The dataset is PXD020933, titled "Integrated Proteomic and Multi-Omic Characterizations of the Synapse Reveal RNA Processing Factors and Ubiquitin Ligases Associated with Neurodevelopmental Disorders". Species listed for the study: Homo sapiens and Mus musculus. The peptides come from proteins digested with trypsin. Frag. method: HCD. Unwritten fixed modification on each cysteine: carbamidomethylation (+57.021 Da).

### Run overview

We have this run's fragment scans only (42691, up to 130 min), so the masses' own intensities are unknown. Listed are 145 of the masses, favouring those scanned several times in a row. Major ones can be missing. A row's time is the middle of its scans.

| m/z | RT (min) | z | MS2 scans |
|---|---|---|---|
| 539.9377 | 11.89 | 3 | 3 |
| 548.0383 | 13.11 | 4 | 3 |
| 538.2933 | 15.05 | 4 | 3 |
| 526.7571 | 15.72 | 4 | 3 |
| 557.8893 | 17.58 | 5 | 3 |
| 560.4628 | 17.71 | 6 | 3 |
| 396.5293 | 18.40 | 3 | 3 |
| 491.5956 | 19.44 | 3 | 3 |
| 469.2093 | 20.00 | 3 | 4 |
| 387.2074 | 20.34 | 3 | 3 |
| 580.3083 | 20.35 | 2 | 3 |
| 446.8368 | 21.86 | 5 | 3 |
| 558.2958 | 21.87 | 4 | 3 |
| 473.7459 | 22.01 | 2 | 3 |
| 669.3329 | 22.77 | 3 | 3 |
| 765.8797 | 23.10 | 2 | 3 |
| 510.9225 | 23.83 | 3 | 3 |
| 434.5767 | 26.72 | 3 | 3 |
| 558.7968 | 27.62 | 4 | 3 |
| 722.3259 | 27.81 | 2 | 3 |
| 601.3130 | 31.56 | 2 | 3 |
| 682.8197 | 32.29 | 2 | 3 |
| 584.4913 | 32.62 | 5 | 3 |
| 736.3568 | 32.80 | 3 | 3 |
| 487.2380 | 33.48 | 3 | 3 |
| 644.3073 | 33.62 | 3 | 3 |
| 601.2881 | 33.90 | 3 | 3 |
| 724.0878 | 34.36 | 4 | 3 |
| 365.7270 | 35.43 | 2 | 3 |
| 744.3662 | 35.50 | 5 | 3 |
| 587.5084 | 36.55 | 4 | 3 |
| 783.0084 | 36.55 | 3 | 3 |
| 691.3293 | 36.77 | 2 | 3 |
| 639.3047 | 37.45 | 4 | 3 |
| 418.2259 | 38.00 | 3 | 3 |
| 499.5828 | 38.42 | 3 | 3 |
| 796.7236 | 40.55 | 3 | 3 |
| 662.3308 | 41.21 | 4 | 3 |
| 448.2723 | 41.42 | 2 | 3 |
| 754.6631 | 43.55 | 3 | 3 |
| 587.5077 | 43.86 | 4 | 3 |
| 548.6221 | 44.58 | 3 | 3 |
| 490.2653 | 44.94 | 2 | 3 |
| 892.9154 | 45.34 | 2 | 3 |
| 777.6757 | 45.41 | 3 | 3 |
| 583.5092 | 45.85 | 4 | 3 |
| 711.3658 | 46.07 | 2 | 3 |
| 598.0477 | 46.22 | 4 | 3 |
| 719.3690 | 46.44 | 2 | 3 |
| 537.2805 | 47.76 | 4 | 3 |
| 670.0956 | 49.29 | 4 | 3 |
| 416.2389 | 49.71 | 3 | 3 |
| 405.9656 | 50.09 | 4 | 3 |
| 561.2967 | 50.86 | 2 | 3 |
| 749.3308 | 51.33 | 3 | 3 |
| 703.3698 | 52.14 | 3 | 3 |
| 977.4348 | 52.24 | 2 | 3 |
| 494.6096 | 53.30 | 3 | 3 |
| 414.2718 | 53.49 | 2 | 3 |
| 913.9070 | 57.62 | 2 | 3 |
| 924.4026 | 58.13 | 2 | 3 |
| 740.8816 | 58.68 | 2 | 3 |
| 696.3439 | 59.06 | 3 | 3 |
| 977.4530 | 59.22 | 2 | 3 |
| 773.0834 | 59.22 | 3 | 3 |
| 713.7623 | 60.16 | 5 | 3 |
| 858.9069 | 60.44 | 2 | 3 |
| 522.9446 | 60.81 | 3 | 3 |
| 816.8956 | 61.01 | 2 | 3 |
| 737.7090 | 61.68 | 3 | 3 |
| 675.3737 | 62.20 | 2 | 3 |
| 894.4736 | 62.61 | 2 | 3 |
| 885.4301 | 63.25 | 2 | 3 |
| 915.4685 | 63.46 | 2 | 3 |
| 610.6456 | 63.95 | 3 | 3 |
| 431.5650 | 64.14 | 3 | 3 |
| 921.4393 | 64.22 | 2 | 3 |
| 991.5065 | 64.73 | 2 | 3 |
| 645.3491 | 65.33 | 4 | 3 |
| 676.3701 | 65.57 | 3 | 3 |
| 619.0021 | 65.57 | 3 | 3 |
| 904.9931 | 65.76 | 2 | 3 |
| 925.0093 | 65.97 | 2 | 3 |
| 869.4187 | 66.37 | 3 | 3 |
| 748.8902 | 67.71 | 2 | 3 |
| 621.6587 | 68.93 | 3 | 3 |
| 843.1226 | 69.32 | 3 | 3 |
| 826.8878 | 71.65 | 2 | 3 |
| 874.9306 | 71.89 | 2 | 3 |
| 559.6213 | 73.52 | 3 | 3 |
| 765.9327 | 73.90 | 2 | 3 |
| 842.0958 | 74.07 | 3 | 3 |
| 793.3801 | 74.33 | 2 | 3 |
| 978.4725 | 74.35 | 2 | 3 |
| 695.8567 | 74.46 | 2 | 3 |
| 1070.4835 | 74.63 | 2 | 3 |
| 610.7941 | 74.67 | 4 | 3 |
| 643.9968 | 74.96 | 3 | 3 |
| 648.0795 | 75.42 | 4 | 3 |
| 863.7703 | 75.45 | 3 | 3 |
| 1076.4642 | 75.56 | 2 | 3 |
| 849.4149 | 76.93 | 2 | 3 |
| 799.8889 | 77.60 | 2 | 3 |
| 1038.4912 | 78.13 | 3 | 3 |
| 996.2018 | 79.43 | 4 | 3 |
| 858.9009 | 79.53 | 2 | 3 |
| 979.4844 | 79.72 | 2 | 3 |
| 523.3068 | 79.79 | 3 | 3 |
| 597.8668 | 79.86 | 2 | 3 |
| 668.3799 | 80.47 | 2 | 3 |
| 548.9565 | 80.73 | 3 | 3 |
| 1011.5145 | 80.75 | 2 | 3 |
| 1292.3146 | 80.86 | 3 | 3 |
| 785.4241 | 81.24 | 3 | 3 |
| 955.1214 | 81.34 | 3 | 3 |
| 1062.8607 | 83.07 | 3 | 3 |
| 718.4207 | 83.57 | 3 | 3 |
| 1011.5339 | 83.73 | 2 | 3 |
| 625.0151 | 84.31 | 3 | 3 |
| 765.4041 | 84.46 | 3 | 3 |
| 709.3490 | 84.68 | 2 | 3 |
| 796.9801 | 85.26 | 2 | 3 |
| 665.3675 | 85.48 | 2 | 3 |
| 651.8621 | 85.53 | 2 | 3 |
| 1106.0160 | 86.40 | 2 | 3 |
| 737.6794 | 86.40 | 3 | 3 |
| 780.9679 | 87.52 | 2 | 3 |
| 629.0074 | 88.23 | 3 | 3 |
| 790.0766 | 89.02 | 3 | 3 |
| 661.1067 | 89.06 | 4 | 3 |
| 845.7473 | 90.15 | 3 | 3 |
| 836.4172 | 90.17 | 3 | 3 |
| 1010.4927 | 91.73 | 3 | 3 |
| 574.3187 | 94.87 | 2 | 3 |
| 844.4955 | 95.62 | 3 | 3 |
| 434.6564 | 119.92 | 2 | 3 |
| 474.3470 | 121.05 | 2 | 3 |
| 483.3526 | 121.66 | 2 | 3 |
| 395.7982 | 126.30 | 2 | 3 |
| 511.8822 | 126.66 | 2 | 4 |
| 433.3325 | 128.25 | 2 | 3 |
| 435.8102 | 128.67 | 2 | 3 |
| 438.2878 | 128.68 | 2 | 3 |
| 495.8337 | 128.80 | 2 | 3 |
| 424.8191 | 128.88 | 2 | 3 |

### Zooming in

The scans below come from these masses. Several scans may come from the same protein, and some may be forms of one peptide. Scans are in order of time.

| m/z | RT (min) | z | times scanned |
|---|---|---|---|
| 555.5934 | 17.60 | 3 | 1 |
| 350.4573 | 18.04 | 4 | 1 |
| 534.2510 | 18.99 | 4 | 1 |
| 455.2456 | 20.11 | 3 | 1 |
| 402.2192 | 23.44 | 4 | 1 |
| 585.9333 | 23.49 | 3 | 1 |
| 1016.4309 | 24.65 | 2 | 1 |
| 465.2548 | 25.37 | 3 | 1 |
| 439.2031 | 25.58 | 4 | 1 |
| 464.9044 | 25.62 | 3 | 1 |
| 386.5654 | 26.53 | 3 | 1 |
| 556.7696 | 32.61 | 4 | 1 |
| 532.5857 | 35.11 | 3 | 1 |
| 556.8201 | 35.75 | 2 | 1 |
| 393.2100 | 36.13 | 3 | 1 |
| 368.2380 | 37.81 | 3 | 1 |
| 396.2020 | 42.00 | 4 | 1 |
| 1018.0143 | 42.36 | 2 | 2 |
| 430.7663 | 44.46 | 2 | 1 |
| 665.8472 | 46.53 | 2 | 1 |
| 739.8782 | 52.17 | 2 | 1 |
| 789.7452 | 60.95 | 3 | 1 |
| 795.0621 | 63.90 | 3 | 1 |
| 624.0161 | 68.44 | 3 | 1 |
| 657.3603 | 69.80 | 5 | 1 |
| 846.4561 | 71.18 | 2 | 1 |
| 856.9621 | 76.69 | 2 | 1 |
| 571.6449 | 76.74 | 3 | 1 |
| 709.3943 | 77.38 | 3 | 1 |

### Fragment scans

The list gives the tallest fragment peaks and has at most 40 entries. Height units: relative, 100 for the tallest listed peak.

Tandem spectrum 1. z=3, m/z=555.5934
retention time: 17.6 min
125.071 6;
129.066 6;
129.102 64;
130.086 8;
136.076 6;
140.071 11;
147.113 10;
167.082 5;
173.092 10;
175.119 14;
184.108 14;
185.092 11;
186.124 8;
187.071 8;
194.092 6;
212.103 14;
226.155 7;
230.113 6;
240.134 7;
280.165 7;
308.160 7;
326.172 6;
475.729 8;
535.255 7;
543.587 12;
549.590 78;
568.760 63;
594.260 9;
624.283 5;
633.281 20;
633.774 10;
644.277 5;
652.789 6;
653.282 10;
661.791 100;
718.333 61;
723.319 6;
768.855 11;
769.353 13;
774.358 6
What it could be:
#1 QTLGEGERAECGTTR, probability 99%
Source protein: SLIT-ROBO Rho GTPase-activating protein 3 (SRGAP3, O43295)
Ions assigned:
m/z 175.12: y1
m/z 475.73: y8++
m/z 568.76: y10++
m/z 633.28: y11++
m/z 661.79: y12++
m/z 718.33: y13++
m/z 768.86: y14++
m/z 230.11: b2
m/z 652.79: y12-H2O++
m/z 653.28: y12-NH3++
m/z 212.10: b2-H2O
m/z 326.17: b3-NH3
m/z 549.59: prec-H2O+++
m/z 187.07: internal GE
m/z 769.35: y14++ M+1

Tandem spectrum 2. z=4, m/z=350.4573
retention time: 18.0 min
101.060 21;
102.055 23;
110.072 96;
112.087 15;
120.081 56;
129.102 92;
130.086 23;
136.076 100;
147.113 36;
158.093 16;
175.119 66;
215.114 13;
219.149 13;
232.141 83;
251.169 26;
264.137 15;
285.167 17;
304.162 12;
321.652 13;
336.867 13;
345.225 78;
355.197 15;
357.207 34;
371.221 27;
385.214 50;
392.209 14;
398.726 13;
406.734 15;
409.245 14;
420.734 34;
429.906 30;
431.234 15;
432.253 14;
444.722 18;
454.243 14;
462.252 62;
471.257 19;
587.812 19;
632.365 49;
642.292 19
What it could be:
#1 GRAPLHHATLLGR, probability 99%
Source protein: Arf-GAP with coiled-coil, ANK repeat and PH domain-containing protein 3 (ACAP3, Q96P50)
Ions assigned:
m/z 175.12: y1
m/z 232.14: y2
m/z 345.23: y3
m/z 285.17: b3
m/z 632.37: b6
m/z 385.21: b7++
m/z 420.73: b8++
m/z 471.26: b9++
m/z 158.09: y1-NH3
m/z 215.11: y2-NH3
m/z 462.25: b9-H2O++
m/z 110.07: Imm-H
m/z 112.09: Imm-R-NH3

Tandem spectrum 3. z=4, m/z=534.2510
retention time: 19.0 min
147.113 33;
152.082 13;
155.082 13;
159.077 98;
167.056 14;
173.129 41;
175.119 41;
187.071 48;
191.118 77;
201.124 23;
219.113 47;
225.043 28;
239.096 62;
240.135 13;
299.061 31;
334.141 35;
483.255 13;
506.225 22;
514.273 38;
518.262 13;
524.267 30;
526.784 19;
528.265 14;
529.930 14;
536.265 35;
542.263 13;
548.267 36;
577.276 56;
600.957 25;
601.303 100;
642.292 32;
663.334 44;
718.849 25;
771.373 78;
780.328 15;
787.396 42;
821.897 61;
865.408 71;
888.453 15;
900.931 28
What it could be:
#1 DAFASTSEGHDKTSVSTHTR, probability 99%
Source protein: Soluble lamin-associated protein of 75 kDa (FAM169A, Q9Y6X4)
Ions assigned:
m/z 175.12: y1
m/z 514.27: y4
m/z 601.30: y5
m/z 787.40: y7
m/z 888.45: y8
m/z 663.33: y12++
m/z 771.37: y14++
m/z 821.90: y15++
m/z 548.27: y15+++
m/z 865.41: y16++
m/z 577.28: y16+++
m/z 900.93: y17++
m/z 600.96: y17+++
m/z 187.07: b2
m/z 334.14: b3
m/z 718.85: y13-H2O++
m/z 159.08: a2
m/z 191.12: internal AF-CO
m/z 219.11: internal AF

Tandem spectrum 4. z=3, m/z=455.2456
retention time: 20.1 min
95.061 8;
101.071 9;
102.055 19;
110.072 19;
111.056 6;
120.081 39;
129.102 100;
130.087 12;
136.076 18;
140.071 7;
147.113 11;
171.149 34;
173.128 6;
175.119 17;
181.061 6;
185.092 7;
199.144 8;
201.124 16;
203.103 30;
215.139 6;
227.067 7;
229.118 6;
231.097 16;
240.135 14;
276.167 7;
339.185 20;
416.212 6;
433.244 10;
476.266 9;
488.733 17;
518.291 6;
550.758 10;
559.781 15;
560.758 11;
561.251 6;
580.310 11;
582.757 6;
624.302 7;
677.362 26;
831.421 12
What it could be:
#1 FKEKPTDLETR, probability 90%
Source protein: Neurofibromin (NF1, P21359)
Ions assigned:
m/z 175.12: y1
m/z 518.29: y4
m/z 831.42: y7
m/z 416.21: y7++
m/z 276.17: b2
m/z 102.06: Imm-E
m/z 120.08: Imm-F

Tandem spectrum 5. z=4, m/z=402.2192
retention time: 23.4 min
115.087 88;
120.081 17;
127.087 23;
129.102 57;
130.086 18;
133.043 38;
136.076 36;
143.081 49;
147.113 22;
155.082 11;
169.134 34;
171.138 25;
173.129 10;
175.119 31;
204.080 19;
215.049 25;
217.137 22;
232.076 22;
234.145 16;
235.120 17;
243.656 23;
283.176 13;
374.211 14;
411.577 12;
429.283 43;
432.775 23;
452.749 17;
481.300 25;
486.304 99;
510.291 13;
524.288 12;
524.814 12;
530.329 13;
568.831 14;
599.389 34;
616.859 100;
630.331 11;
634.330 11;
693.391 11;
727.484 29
What it could be:
#1 AAACPSSPHKIPLTR, probability 99%
Source protein: SLIT-ROBO Rho GTPase-activating protein 3 (SRGAP3, O43295)
Ions assigned:
m/z 175.12: y1
m/z 486.30: y4
m/z 243.66: y4++
m/z 599.39: y5
m/z 727.48: y6
m/z 432.78: y7++
m/z 481.30: y8++
m/z 524.81: y9++
m/z 616.86: y11++
m/z 411.58: y11+++
m/z 143.08: b2
m/z 115.09: a2
m/z 204.08: internal AC-CO
m/z 232.08: internal AC
m/z 235.12: internal PH
m/z 634.33: internal PSSPHK
m/z 133.04: Imm-C(cam)

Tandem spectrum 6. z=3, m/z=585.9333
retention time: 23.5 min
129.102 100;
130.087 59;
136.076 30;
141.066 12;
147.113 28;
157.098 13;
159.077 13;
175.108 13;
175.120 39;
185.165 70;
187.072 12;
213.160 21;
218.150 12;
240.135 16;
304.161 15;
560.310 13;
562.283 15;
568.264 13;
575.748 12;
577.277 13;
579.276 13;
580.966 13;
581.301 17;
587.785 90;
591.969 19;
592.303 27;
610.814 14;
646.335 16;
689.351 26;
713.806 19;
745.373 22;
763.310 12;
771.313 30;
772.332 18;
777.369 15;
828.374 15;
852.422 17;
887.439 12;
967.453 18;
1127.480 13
What it could be:
#1 VLDANNCDYEQKER via the M+2 peak, probability 99%
Source protein: Serine/threonine-protein kinase MARK1 (MARK1, Q9P0L2)
Ions assigned:
m/z 175.12: y1
m/z 304.16: y2
m/z 560.31: y4
m/z 689.35: y5
m/z 852.42: y6
m/z 967.45: y7
m/z 1127.48: y8
m/z 713.81: y11++
m/z 771.31: y12++
m/z 213.16: b2
m/z 185.17: a2
m/z 136.08: Imm-Y

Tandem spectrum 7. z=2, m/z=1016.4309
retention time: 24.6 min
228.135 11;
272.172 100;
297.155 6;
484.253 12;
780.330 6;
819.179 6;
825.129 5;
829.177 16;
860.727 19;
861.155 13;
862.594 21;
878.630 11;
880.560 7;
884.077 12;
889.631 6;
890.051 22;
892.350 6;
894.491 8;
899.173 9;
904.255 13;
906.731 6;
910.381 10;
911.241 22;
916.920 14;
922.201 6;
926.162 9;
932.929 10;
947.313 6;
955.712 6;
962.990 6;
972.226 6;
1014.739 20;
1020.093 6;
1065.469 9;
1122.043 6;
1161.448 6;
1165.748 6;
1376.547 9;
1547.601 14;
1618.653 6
What it could be:
#1 VQSVAGNSQCGDCGQPDPR, probability 90%
Source protein: Arf-GAP with coiled-coil, ANK repeat and PH domain-containing protein 3 (ACAP3, Q96P50)
Ions assigned:
m/z 272.17: y2
m/z 484.25: y4
m/z 1161.45: y10
m/z 1376.55: y12
m/z 1547.60: y14
m/z 1618.65: y15
m/z 228.14: b2
m/z 297.16: b3-H2O

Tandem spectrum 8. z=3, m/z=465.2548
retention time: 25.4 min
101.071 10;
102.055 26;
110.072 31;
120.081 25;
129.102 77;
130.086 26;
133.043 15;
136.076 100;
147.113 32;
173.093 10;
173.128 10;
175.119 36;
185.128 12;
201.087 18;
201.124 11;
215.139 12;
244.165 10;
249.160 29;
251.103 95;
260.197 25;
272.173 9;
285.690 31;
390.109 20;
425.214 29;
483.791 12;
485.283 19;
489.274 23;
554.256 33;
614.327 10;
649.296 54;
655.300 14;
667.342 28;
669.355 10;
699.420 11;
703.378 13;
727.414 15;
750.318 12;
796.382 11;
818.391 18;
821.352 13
What it could be:
#1 RKAEIELEYSR, probability 99%
Source protein: SLIT-ROBO Rho GTPase-activating protein 3 (SRGAP3, O43295)
Ions assigned:
m/z 175.12: y1
m/z 425.21: y3
m/z 554.26: y4
m/z 667.34: y5
m/z 796.38: y6
m/z 485.28: b4
m/z 727.41: b6
m/z 699.42: a6
m/z 102.06: Imm-E
m/z 136.08: Imm-Y

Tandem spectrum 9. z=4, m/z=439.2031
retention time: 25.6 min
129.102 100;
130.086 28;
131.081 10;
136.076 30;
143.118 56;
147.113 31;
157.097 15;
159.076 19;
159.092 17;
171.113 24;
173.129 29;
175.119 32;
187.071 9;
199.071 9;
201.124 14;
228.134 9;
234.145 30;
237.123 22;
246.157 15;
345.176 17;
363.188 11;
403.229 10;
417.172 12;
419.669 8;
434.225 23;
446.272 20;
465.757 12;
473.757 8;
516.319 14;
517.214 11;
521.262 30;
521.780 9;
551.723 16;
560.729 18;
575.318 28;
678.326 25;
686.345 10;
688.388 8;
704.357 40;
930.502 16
What it could be:
#1 TYHMYHAESISAESK, probability 99%
Source protein: SLIT-ROBO Rho GTPase-activating protein 3 (SRGAP3, O43295) (or a close relative)
Ions assigned:
m/z 147.11: y1
m/z 234.15: y2
m/z 363.19: y3
m/z 434.23: y4
m/z 521.26: y5
m/z 417.17: b6++
m/z 517.21: b8++
m/z 560.73: b9++
m/z 129.10: y1-H2O
m/z 130.09: y1-NH3
m/z 345.18: y3-H2O
m/z 551.72: b9-H2O++
m/z 237.12: a2
m/z 136.08: Imm-Y

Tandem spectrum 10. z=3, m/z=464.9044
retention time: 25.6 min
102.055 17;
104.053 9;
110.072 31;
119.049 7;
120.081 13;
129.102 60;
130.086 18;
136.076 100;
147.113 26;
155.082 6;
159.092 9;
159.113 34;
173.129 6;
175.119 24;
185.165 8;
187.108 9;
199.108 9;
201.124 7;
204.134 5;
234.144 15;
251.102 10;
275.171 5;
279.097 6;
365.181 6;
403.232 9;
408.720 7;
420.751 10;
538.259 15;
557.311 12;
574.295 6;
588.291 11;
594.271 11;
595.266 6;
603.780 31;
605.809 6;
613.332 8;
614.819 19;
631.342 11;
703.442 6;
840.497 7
What it could be:
#1 MKGYNPAEVGAAGK, probability 90%
Source protein: Translation initiation factor eIF2B subunit epsilon (EIF2B5, Q13144)
Ions assigned:
m/z 147.11: y1
m/z 204.13: y2
m/z 275.17: y3
m/z 403.23: y5
m/z 631.34: y7
m/z 594.27: b5
m/z 129.10: y1-H2O
m/z 130.09: y1-NH3
m/z 187.11: y2-NH3
m/z 613.33: y7-H2O
m/z 102.06: Imm-E
m/z 104.05: Imm-M
m/z 136.08: Imm-Y

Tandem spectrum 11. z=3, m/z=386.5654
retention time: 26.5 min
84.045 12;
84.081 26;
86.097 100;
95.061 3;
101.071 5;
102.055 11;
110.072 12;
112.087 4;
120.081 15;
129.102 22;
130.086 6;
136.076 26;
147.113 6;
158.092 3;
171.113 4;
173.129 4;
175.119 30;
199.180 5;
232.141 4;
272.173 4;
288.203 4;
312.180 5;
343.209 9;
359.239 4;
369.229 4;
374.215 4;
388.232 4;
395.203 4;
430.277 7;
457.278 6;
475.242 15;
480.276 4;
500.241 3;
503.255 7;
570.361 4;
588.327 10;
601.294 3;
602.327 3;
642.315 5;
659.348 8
What it could be:
#1 KGASLLLYHR, probability 99%
Source protein: SLIT-ROBO Rho GTPase-activating protein 3 (SRGAP3, O43295) (or a close relative)
Ions assigned:
m/z 175.12: y1
m/z 312.18: y2
m/z 475.24: y3
m/z 588.33: y4
m/z 457.28: b5
m/z 570.36: b6
m/z 158.09: y1-NH3
m/z 120.08: b3-H2O++
m/z 84.08: Imm-K-NH3
m/z 86.10: Imm-L/I
m/z 110.07: Imm-H
m/z 112.09: Imm-R-NH3
m/z 136.08: Imm-Y

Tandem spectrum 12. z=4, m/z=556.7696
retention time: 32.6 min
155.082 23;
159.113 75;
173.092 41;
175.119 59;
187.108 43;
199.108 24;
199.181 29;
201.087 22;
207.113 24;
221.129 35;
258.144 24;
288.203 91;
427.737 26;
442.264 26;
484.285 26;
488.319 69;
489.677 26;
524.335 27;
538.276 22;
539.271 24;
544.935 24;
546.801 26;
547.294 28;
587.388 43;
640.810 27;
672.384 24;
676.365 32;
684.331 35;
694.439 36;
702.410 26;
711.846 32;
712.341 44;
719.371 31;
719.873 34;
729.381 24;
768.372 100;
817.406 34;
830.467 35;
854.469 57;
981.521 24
What it could be:
#1 SVAYNGPPASPSHETGAFAHAR, probability 90%
Source protein: Serine/threonine-protein kinase MARK1 (MARK1, Q9P0L2)
Ions assigned:
m/z 175.12: y1
m/z 729.38: y7
m/z 640.81: y12++
m/z 684.33: y13++
m/z 768.37: y15++
m/z 544.94: y16+++
m/z 187.11: b2
m/z 258.14: b3
m/z 159.11: a2

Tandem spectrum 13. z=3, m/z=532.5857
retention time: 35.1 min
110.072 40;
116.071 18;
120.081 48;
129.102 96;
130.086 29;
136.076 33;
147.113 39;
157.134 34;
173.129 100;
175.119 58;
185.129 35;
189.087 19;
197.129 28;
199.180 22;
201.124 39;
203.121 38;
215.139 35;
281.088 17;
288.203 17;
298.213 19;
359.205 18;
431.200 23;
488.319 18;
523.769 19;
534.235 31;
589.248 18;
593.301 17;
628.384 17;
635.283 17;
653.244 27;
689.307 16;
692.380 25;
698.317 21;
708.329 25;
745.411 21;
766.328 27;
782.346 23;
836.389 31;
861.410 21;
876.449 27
What it could be:
#1 TVEFEECVKDSPR, probability 90%
Source protein: Arf-GAP with coiled-coil, ANK repeat and PH domain-containing protein 3 (ACAP3, Q96P50)
Ions assigned:
m/z 175.12: y1
m/z 359.21: y3
m/z 698.32: y11++
m/z 201.12: b2
m/z 689.31: y11-H2O++
m/z 173.13: a2
m/z 120.08: Imm-F

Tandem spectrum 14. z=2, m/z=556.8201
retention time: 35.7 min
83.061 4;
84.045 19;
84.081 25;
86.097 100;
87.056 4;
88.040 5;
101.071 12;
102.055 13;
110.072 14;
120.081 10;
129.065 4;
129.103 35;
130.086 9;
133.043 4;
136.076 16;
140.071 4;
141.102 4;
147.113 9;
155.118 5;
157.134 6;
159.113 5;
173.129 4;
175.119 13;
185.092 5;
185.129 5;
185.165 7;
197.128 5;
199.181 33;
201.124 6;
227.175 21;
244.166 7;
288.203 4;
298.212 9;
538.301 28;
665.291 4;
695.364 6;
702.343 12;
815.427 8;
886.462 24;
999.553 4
What it could be:
#1 ILALSQNEPK, probability 99%
Source protein: Soluble lamin-associated protein of 75 kDa (FAM169A, Q9Y6X4)
Ions assigned:
m/z 147.11: y1
m/z 244.17: y2
m/z 702.34: y6
m/z 815.43: y7
m/z 886.46: y8
m/z 999.55: y9
m/z 227.18: b2
m/z 298.21: b3
m/z 129.10: y1-H2O
m/z 130.09: y1-NH3
m/z 199.18: a2
m/z 157.13: internal LA-CO
m/z 173.13: internal LS-CO
m/z 185.13: internal LA
m/z 201.12: internal LS
m/z 84.05: Imm-E-H2O
m/z 84.08: Imm-K-NH3
m/z 86.10: Imm-L/I
m/z 87.06: Imm-N
m/z 101.07: Imm-Q
m/z 102.06: Imm-E

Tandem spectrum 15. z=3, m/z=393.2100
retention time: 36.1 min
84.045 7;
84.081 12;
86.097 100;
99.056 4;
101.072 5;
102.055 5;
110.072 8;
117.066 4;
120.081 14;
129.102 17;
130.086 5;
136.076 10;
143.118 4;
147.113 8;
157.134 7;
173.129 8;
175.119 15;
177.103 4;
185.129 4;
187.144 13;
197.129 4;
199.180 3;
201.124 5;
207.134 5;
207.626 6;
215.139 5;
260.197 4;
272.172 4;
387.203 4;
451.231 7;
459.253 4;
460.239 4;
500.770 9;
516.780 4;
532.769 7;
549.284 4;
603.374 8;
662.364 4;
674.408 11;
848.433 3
What it could be:
#1 GSLEQIMKDR via the M+1 peak, probability 65%
Source protein: Serine/threonine-protein kinase MARK1 (MARK1, Q9P0L2), if the peptide is right
Ions assigned:
m/z 175.12: y1
m/z 549.28: y4
m/z 662.36: y5
m/z 460.24: y7++
m/z 516.78: y8++
m/z 451.23: y7-H2O++
m/z 117.07: a2
m/z 387.20: prec-NH3+++
m/z 173.13: internal SL-CO
m/z 201.12: internal SL
m/z 84.05: Imm-E-H2O
m/z 84.08: Imm-K-NH3
m/z 86.10: Imm-L/I
m/z 101.07: Imm-Q
m/z 102.06: Imm-E

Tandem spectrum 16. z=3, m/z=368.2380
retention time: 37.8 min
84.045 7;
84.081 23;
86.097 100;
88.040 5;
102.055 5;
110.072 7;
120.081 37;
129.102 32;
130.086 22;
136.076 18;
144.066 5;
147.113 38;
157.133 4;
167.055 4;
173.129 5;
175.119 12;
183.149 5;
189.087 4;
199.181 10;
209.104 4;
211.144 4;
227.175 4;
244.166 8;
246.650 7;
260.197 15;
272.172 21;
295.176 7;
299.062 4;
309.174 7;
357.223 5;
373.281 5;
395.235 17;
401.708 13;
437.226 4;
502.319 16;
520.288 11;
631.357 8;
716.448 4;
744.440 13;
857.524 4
What it could be:
#1 VTRYPLIIK, probability 99%
Source protein: Intersectin-1 (ITSN1, Q15811)
Ions assigned:
m/z 147.11: y1
m/z 260.20: y2
m/z 373.28: y3
m/z 502.32: y8++
m/z 357.22: b3
m/z 520.29: b4
m/z 309.17: b5++
m/z 129.10: y1-H2O
m/z 130.09: y1-NH3
m/z 173.13: a2
m/z 183.15: internal PL-CO
m/z 199.18: internal LI-CO
m/z 211.14: internal PL
m/z 227.18: internal LI
m/z 84.08: Imm-K-NH3
m/z 86.10: Imm-L/I
m/z 136.08: Imm-Y

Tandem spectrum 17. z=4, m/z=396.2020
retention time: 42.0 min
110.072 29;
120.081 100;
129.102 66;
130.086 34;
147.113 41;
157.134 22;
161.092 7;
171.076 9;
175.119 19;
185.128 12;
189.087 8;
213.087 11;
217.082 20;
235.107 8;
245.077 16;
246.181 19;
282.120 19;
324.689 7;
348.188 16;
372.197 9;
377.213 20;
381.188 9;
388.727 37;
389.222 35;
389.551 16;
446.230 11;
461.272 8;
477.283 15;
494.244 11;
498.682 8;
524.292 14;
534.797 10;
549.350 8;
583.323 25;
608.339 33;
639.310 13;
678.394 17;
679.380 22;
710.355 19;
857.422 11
What it could be:
#1 TDEAPDFKEFVKR, probability 98%
Source protein: Intersectin-1 (ITSN1, Q15811)
Ions assigned:
m/z 175.12: y1
m/z 549.35: y4
m/z 678.39: y5
m/z 477.28: y7++
m/z 534.80: y8++
m/z 583.32: y9++
m/z 389.22: y9+++
m/z 217.08: b2
m/z 189.09: a2
m/z 120.08: Imm-F

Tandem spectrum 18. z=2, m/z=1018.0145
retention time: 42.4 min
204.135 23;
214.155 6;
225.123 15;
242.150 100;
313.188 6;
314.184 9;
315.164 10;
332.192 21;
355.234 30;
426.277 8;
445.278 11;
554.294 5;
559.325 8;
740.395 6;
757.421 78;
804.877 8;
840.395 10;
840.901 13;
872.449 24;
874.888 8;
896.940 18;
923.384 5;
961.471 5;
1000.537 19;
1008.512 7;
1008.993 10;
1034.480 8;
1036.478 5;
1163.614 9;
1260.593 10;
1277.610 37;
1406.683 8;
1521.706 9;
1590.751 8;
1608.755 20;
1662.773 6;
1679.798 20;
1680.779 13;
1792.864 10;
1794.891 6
What it could be:
#1 LQIASDENYKDPTNLQGK via the M+1 peak, probability 90%
Source protein: Spectrin alpha chain, non-erythrocytic 1 (SPTAN1, Q13813)
Ions assigned:
m/z 204.14: y2
m/z 332.19: y3
m/z 445.28: y4
m/z 559.33: y5
m/z 757.42: y7
m/z 872.45: y8
m/z 1000.54: y9
m/z 1163.61: y10
m/z 1406.68: y12
m/z 1521.71: y13
m/z 1608.76: y14
m/z 804.88: y14++
m/z 1679.80: y15
m/z 840.40: y15++
m/z 1792.86: y16
m/z 896.94: y16++
m/z 242.15: b2
m/z 355.23: b3
m/z 426.28: b4
m/z 1034.48: b9
m/z 1277.61: b11
m/z 314.18: y3-H2O
m/z 315.16: y3-NH3
m/z 740.40: y7-NH3
m/z 1590.75: y14-H2O
m/z 1662.77: y15-NH3
m/z 225.12: b2-NH3
m/z 1260.59: b11-NH3
m/z 214.16: a2
m/z 1008.51: prec-H2O++
m/z 1008.99: prec-NH3++
m/z 313.19: internal QIA
m/z 554.29: internal PTNLQ
m/z 840.90: y15++ M+1

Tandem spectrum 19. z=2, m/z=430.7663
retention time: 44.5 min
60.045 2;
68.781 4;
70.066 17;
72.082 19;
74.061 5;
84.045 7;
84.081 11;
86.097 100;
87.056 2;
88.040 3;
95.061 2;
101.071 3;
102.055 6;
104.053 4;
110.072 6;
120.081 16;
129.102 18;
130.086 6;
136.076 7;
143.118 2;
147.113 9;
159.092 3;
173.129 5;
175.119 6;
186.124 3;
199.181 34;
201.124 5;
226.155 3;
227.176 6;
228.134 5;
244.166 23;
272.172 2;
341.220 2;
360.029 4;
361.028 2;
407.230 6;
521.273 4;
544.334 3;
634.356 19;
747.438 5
What it could be:
#1 LILNYPK, probability 99%
Source protein: Neurofibromin (NF1, P21359)
Ions assigned:
m/z 147.11: y1
m/z 244.17: y2
m/z 407.23: y3
m/z 521.27: y4
m/z 634.36: y5
m/z 747.44: y6
m/z 227.18: b2
m/z 129.10: y1-H2O
m/z 130.09: y1-NH3
m/z 226.16: y2-H2O
m/z 199.18: a2
m/z 228.13: internal LN
m/z 341.22: internal ILN
m/z 70.07: Imm-P
m/z 84.08: Imm-K-NH3
m/z 86.10: Imm-L/I
m/z 87.06: Imm-N
m/z 136.08: Imm-Y

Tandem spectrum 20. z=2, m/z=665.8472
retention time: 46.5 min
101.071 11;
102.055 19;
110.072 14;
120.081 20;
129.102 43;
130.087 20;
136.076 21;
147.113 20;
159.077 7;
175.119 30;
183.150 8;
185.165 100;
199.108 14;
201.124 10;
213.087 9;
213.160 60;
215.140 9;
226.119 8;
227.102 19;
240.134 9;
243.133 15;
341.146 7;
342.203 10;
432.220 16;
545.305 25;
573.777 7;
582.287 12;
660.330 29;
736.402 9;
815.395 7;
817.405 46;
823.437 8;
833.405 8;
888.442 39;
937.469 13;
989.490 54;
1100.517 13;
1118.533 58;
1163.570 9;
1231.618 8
What it could be:
#1 VLETAE[+14.0157]EIQER, probability 45%
#2 VLETAEE[+14.0157]IQER, probability 45%
These differ only in where the modification sits.
Source protein: Spectrin alpha chain, erythrocytic 1 (SPTA1, P02549)
Ions assigned (best match):
m/z 175.12: y1
m/z 432.22: y3
m/z 545.31: y4
m/z 817.41: y6
m/z 888.44: y7
m/z 989.49: y8
m/z 1118.53: y9
m/z 1231.62: y10
m/z 213.16: b2
m/z 342.20: b3
m/z 1100.52: y9-H2O
m/z 185.17: a2
m/z 215.14: internal LE-CO
m/z 243.13: internal LE
m/z 101.07: Imm-Q
m/z 102.06: Imm-E

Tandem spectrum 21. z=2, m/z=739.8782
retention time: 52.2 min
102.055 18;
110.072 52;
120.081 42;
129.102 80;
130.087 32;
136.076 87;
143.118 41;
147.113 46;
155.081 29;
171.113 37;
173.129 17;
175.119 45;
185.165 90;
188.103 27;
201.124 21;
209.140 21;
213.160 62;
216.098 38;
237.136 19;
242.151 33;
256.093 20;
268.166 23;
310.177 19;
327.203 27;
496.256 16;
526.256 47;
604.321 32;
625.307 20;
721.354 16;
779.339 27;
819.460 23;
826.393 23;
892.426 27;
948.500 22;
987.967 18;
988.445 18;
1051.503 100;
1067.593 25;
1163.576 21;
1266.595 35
What it could be:
#1 IVNTPQGCLWYK, probability 99%
Source protein: Nardilysin (NRDC, O43847)
Ions assigned:
m/z 147.11: y1
m/z 310.18: y2
m/z 496.26: y3
m/z 826.39: y6
m/z 1051.50: y8
m/z 526.26: y8++
m/z 1266.60: y10
m/z 213.16: b2
m/z 327.20: b3
m/z 129.10: y1-H2O
m/z 130.09: y1-NH3
m/z 185.17: a2
m/z 188.10: internal NT-CO
m/z 216.10: internal NT
m/z 136.08: Imm-Y

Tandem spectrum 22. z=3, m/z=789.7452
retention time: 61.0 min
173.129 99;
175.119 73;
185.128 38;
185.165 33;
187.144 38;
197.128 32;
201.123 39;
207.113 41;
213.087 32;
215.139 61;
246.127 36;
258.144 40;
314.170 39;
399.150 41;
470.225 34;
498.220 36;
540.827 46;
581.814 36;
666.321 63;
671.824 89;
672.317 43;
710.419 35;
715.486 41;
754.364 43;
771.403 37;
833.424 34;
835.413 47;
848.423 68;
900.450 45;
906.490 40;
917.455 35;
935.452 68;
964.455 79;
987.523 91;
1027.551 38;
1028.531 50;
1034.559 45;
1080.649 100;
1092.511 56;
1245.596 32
What it could be:
#1 IAEITHLQQQLQESQQM[+15.9949]LGR, probability 90%
Source protein: Intersectin-1 (ITSN1, Q15811)
Ions assigned:
m/z 175.12: y1
m/z 835.41: y7
m/z 964.46: y8
m/z 1092.51: y9
m/z 185.13: b2
m/z 314.17: b3
m/z 1034.56: b9
m/z 581.81: b10++
m/z 900.45: y8-CH4SO

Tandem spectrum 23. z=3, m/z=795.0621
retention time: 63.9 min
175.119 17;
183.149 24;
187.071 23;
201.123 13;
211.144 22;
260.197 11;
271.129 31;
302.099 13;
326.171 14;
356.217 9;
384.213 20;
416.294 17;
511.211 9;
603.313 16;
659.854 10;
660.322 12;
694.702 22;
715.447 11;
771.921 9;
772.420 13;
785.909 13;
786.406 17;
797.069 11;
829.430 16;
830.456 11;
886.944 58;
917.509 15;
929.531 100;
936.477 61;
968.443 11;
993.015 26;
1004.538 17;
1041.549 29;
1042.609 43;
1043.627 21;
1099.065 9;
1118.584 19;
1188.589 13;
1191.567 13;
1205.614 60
What it could be:
#1 GEDPLVDDQNERDINSVAGVLK, probability 90%
Source protein: SLIT-ROBO Rho GTPase-activating protein 3 (SRGAP3, O43295)
Ions assigned:
m/z 260.20: y2
m/z 771.92: y14++
m/z 829.43: y15++
m/z 886.94: y16++
m/z 936.48: y17++
m/z 993.02: y18++
m/z 1041.55: y19++
m/z 694.70: y19+++
m/z 1099.07: y20++
m/z 187.07: b2
m/z 302.10: b3
m/z 326.17: internal DPL
m/z 772.42: y14++ M+1

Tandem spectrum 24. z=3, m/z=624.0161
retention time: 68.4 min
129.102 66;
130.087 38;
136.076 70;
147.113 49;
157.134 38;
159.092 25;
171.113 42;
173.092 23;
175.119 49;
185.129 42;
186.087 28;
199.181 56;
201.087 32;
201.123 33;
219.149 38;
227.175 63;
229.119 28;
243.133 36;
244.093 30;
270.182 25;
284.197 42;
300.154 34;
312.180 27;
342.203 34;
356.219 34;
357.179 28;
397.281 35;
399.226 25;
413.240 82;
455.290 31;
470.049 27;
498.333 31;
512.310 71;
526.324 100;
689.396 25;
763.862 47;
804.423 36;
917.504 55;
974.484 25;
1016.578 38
What it could be:
#1 LAAELDQLVIDSAVEKR, probability 90%
Source protein: Arf-GAP with coiled-coil, ANK repeat and PH domain-containing protein 3 (ACAP3, Q96P50)
Ions assigned:
m/z 175.12: y1
m/z 689.40: y6
m/z 804.42: y7
m/z 917.50: y8
m/z 1016.58: y9
m/z 185.13: b2
m/z 157.13: a2

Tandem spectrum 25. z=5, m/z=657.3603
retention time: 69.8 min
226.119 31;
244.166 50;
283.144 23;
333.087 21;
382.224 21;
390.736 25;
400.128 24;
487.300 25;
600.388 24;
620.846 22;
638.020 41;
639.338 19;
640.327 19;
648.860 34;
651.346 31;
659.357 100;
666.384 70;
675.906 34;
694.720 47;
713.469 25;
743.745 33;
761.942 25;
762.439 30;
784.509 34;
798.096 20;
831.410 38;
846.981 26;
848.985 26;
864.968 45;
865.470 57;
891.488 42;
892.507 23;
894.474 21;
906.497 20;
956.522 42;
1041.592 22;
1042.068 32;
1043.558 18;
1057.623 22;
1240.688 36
What it could be:
#1 IPVIENPQYFGITNSQLKPDTFVQHIKR, probability 90%
Source protein: BDNF/NT-3 growth factors receptor (NTRK2, Q16620)
Ions assigned:
m/z 1240.69: y10
m/z 620.85: y10++
m/z 848.99: y14++
m/z 956.52: y16++
m/z 638.02: y16+++
m/z 1041.59: y18++
m/z 694.72: y18+++
m/z 743.75: y19+++
m/z 798.10: y20+++
m/z 666.38: b6
m/z 891.49: b8

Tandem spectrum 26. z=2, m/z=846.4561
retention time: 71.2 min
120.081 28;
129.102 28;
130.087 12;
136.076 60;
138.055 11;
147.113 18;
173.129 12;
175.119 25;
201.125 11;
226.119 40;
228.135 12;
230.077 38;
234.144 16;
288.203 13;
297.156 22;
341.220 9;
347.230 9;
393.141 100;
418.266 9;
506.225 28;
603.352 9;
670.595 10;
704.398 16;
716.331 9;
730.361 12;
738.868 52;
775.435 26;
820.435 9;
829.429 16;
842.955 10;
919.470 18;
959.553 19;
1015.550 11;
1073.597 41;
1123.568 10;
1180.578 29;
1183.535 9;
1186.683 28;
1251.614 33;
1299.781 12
What it could be:
#1 NDYLLNLAATNAAISK, probability 99%
Source protein: SLIT-ROBO Rho GTPase-activating protein 3 (SRGAP3, O43295)
Ions assigned:
m/z 147.11: y1
m/z 234.14: y2
m/z 347.23: y3
m/z 418.27: y4
m/z 603.35: y6
m/z 704.40: y7
m/z 775.44: y8
m/z 959.55: y10
m/z 1073.60: y11
m/z 1186.68: y12
m/z 1299.78: y13
m/z 230.08: b2
m/z 393.14: b3
m/z 506.23: b4
m/z 129.10: y1-H2O
m/z 130.09: y1-NH3
m/z 716.33: b6-NH3
m/z 173.13: internal IS-CO
m/z 201.13: internal IS
m/z 228.14: internal LN
m/z 341.22: internal LLN
m/z 136.08: Imm-Y

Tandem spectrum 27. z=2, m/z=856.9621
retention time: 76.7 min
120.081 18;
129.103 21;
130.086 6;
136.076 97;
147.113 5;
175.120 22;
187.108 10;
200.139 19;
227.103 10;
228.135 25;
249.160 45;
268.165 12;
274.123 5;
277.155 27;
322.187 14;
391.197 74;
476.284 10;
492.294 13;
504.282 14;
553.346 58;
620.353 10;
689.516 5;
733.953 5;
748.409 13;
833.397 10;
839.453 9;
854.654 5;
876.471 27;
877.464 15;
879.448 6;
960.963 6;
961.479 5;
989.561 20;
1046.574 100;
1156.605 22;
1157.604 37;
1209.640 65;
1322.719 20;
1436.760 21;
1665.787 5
What it could be:
#1 YINLYGLQQQGIFR, probability 99%
Source protein: SLIT-ROBO Rho GTPase-activating protein 3 (SRGAP3, O43295)
Ions assigned:
m/z 175.12: y1
m/z 322.19: y2
m/z 492.29: y4
m/z 620.35: y5
m/z 748.41: y6
m/z 876.47: y7
m/z 989.56: y8
m/z 1046.57: y9
m/z 1209.64: y10
m/z 1322.72: y11
m/z 1436.76: y12
m/z 277.16: b2
m/z 391.20: b3
m/z 504.28: b4
m/z 249.16: a2
m/z 476.28: a4
m/z 200.14: internal IN-CO
m/z 228.14: internal IN
m/z 120.08: Imm-F
m/z 136.08: Imm-Y

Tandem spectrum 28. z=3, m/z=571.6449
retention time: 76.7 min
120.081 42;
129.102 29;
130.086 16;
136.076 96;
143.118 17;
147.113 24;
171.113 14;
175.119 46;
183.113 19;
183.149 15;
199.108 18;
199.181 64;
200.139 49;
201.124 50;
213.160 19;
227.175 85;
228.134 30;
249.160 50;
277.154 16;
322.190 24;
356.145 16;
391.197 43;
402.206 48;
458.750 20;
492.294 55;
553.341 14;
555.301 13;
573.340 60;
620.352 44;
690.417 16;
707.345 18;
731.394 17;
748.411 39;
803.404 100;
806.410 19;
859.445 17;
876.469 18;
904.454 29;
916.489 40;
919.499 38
Same neutral mass as scan 27, at another charge and at about the same time. The peaks in common include scan 27's b2, b3, y1, y2, y4, y5, y6 and y7.
What it could be:
#1 YINLYGLQQQGIFR, probability 99%
Source protein: SLIT-ROBO Rho GTPase-activating protein 3 (SRGAP3, O43295)
Ions assigned:
m/z 175.12: y1
m/z 322.19: y2
m/z 492.29: y4
m/z 620.35: y5
m/z 748.41: y6
m/z 876.47: y7
m/z 277.15: b2
m/z 391.20: b3
m/z 859.45: y7-NH3
m/z 707.35: b6-NH3
m/z 249.16: a2
m/z 120.08: Imm-F
m/z 136.08: Imm-Y

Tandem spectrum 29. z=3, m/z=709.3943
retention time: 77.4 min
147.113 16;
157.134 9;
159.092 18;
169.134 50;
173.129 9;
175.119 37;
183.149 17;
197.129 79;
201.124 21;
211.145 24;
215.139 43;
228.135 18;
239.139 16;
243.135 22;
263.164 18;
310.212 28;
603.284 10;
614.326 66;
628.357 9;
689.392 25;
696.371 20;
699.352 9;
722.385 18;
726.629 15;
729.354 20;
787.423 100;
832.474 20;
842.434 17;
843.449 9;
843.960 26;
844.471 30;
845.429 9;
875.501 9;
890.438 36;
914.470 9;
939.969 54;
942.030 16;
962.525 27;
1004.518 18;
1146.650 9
What it could be:
#1 LEPVLPCVAALSSVGTLDRK via the M+1 peak, probability 90%
Source protein: Arf-GAP with coiled-coil, ANK repeat and PH domain-containing protein 3 (ACAP3, Q96P50)
Ions assigned:
m/z 147.11: y1
m/z 689.39: y6
m/z 875.50: y8
m/z 962.53: y9
m/z 1146.65: y11
m/z 787.42: y15++
m/z 843.96: y16++
m/z 942.03: y18++
m/z 628.36: y18+++
m/z 243.14: b2
m/z 215.14: a2
m/z 310.21: internal PVL

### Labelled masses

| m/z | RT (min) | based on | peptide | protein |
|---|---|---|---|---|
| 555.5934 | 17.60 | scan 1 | QTLGEGERAECGTTR | SRGAP3 |
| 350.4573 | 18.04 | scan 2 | GRAPLHHATLLGR | ACAP3 |
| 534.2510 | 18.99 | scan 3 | DAFASTSEGHDKTSVSTHTR | FAM169A |
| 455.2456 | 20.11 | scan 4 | FKEKPTDLETR | NF1 |
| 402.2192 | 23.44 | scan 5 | AAACPSSPHKIPLTR | SRGAP3 |
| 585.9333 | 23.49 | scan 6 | VLDANNCDYEQKER via the M+2 peak | MARK1 |
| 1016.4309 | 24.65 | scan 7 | VQSVAGNSQCGDCGQPDPR | ACAP3 |
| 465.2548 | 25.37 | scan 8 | RKAEIELEYSR | SRGAP3 |
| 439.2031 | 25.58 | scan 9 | TYHMYHAESISAESK | SRGAP3 (or a close relative) |
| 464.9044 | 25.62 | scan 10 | MKGYNPAEVGAAGK | EIF2B5 |
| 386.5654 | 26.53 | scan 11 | KGASLLLYHR | SRGAP3 (or a close relative) |
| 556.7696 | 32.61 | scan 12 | SVAYNGPPASPSHETGAFAHAR | MARK1 |
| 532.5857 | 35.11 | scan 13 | TVEFEECVKDSPR | ACAP3 |
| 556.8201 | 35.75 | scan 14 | ILALSQNEPK | FAM169A |
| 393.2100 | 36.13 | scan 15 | GSLEQIMKDR via the M+1 peak (uncertain) | MARK1, if the peptide is right |
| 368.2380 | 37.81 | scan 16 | VTRYPLIIK | ITSN1 |
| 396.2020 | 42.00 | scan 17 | TDEAPDFKEFVKR | ITSN1 |
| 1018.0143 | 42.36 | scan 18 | LQIASDENYKDPTNLQGK via the M+1 peak | SPTAN1 |
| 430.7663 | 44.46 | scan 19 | LILNYPK | NF1 |
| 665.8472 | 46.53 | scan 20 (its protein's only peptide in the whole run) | VLETAE[+14.0157]EIQER (site uncertain) | SPTA1 (rests on one peptide) |
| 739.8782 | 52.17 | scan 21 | IVNTPQGCLWYK | NRDC |
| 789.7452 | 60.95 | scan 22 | IAEITHLQQQLQESQQM[+15.9949]LGR | ITSN1 |
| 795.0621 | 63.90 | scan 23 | GEDPLVDDQNERDINSVAGVLK | SRGAP3 |
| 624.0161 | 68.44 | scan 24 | LAAELDQLVIDSAVEKR | ACAP3 |
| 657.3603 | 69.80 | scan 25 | IPVIENPQYFGITNSQLKPDTFVQHIKR | NTRK2 |
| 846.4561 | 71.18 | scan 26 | NDYLLNLAATNAAISK | SRGAP3 |
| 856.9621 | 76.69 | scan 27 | YINLYGLQQQGIFR | SRGAP3 |
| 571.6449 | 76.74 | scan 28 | YINLYGLQQQGIFR | SRGAP3 |
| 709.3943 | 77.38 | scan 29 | LEPVLPCVAALSSVGTLDRK via the M+1 peak | ACAP3 |

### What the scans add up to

- Scans 1, 5, 8, 9, 11, 23, 26, 27 and 28: 8 peptides of SLIT-ROBO Rho GTPase-activating protein 3 (SRGAP3, O43295). These scans cover residues 55-65, 166-180, 241-256, 465-479, 529-542, 560-581, 767-776 and 889-903 of its 1099 residues. 2 of the peptides could also come from a close relative.
- Scans 2, 7, 13, 24 and 29: 5 peptides of Arf-GAP with coiled-coil, ANK repeat and PH domain-containing protein 3 (ACAP3, Q96P50). These scans cover residues 2-14, 218-234, 409-427, 556-575 and 736-748 of its 834 residues.
- Scans 3 and 14: 2 peptides of Soluble lamin-associated protein of 75 kDa (FAM169A, Q9Y6X4). These scans cover residues 265-274 and 310-329 of its 670 residues.
- Scans 4 and 19: 2 peptides of Neurofibromin (NF1, P21359). These scans cover residues 477-487 and 790-796 of its 2839 residues.
- Scans 6 and 12: 2 peptides of Serine/threonine-protein kinase MARK1 (MARK1, Q9P0L2). These scans cover residues 624-645 and 724-737 of its 795 residues. Scan 15 may belong here too.
- Scans 16, 17 and 22: 3 peptides of Intersectin-1 (ITSN1, Q15811). These scans cover residues 521-540, 1347-1359 and 1382-1390 of its 1721 residues.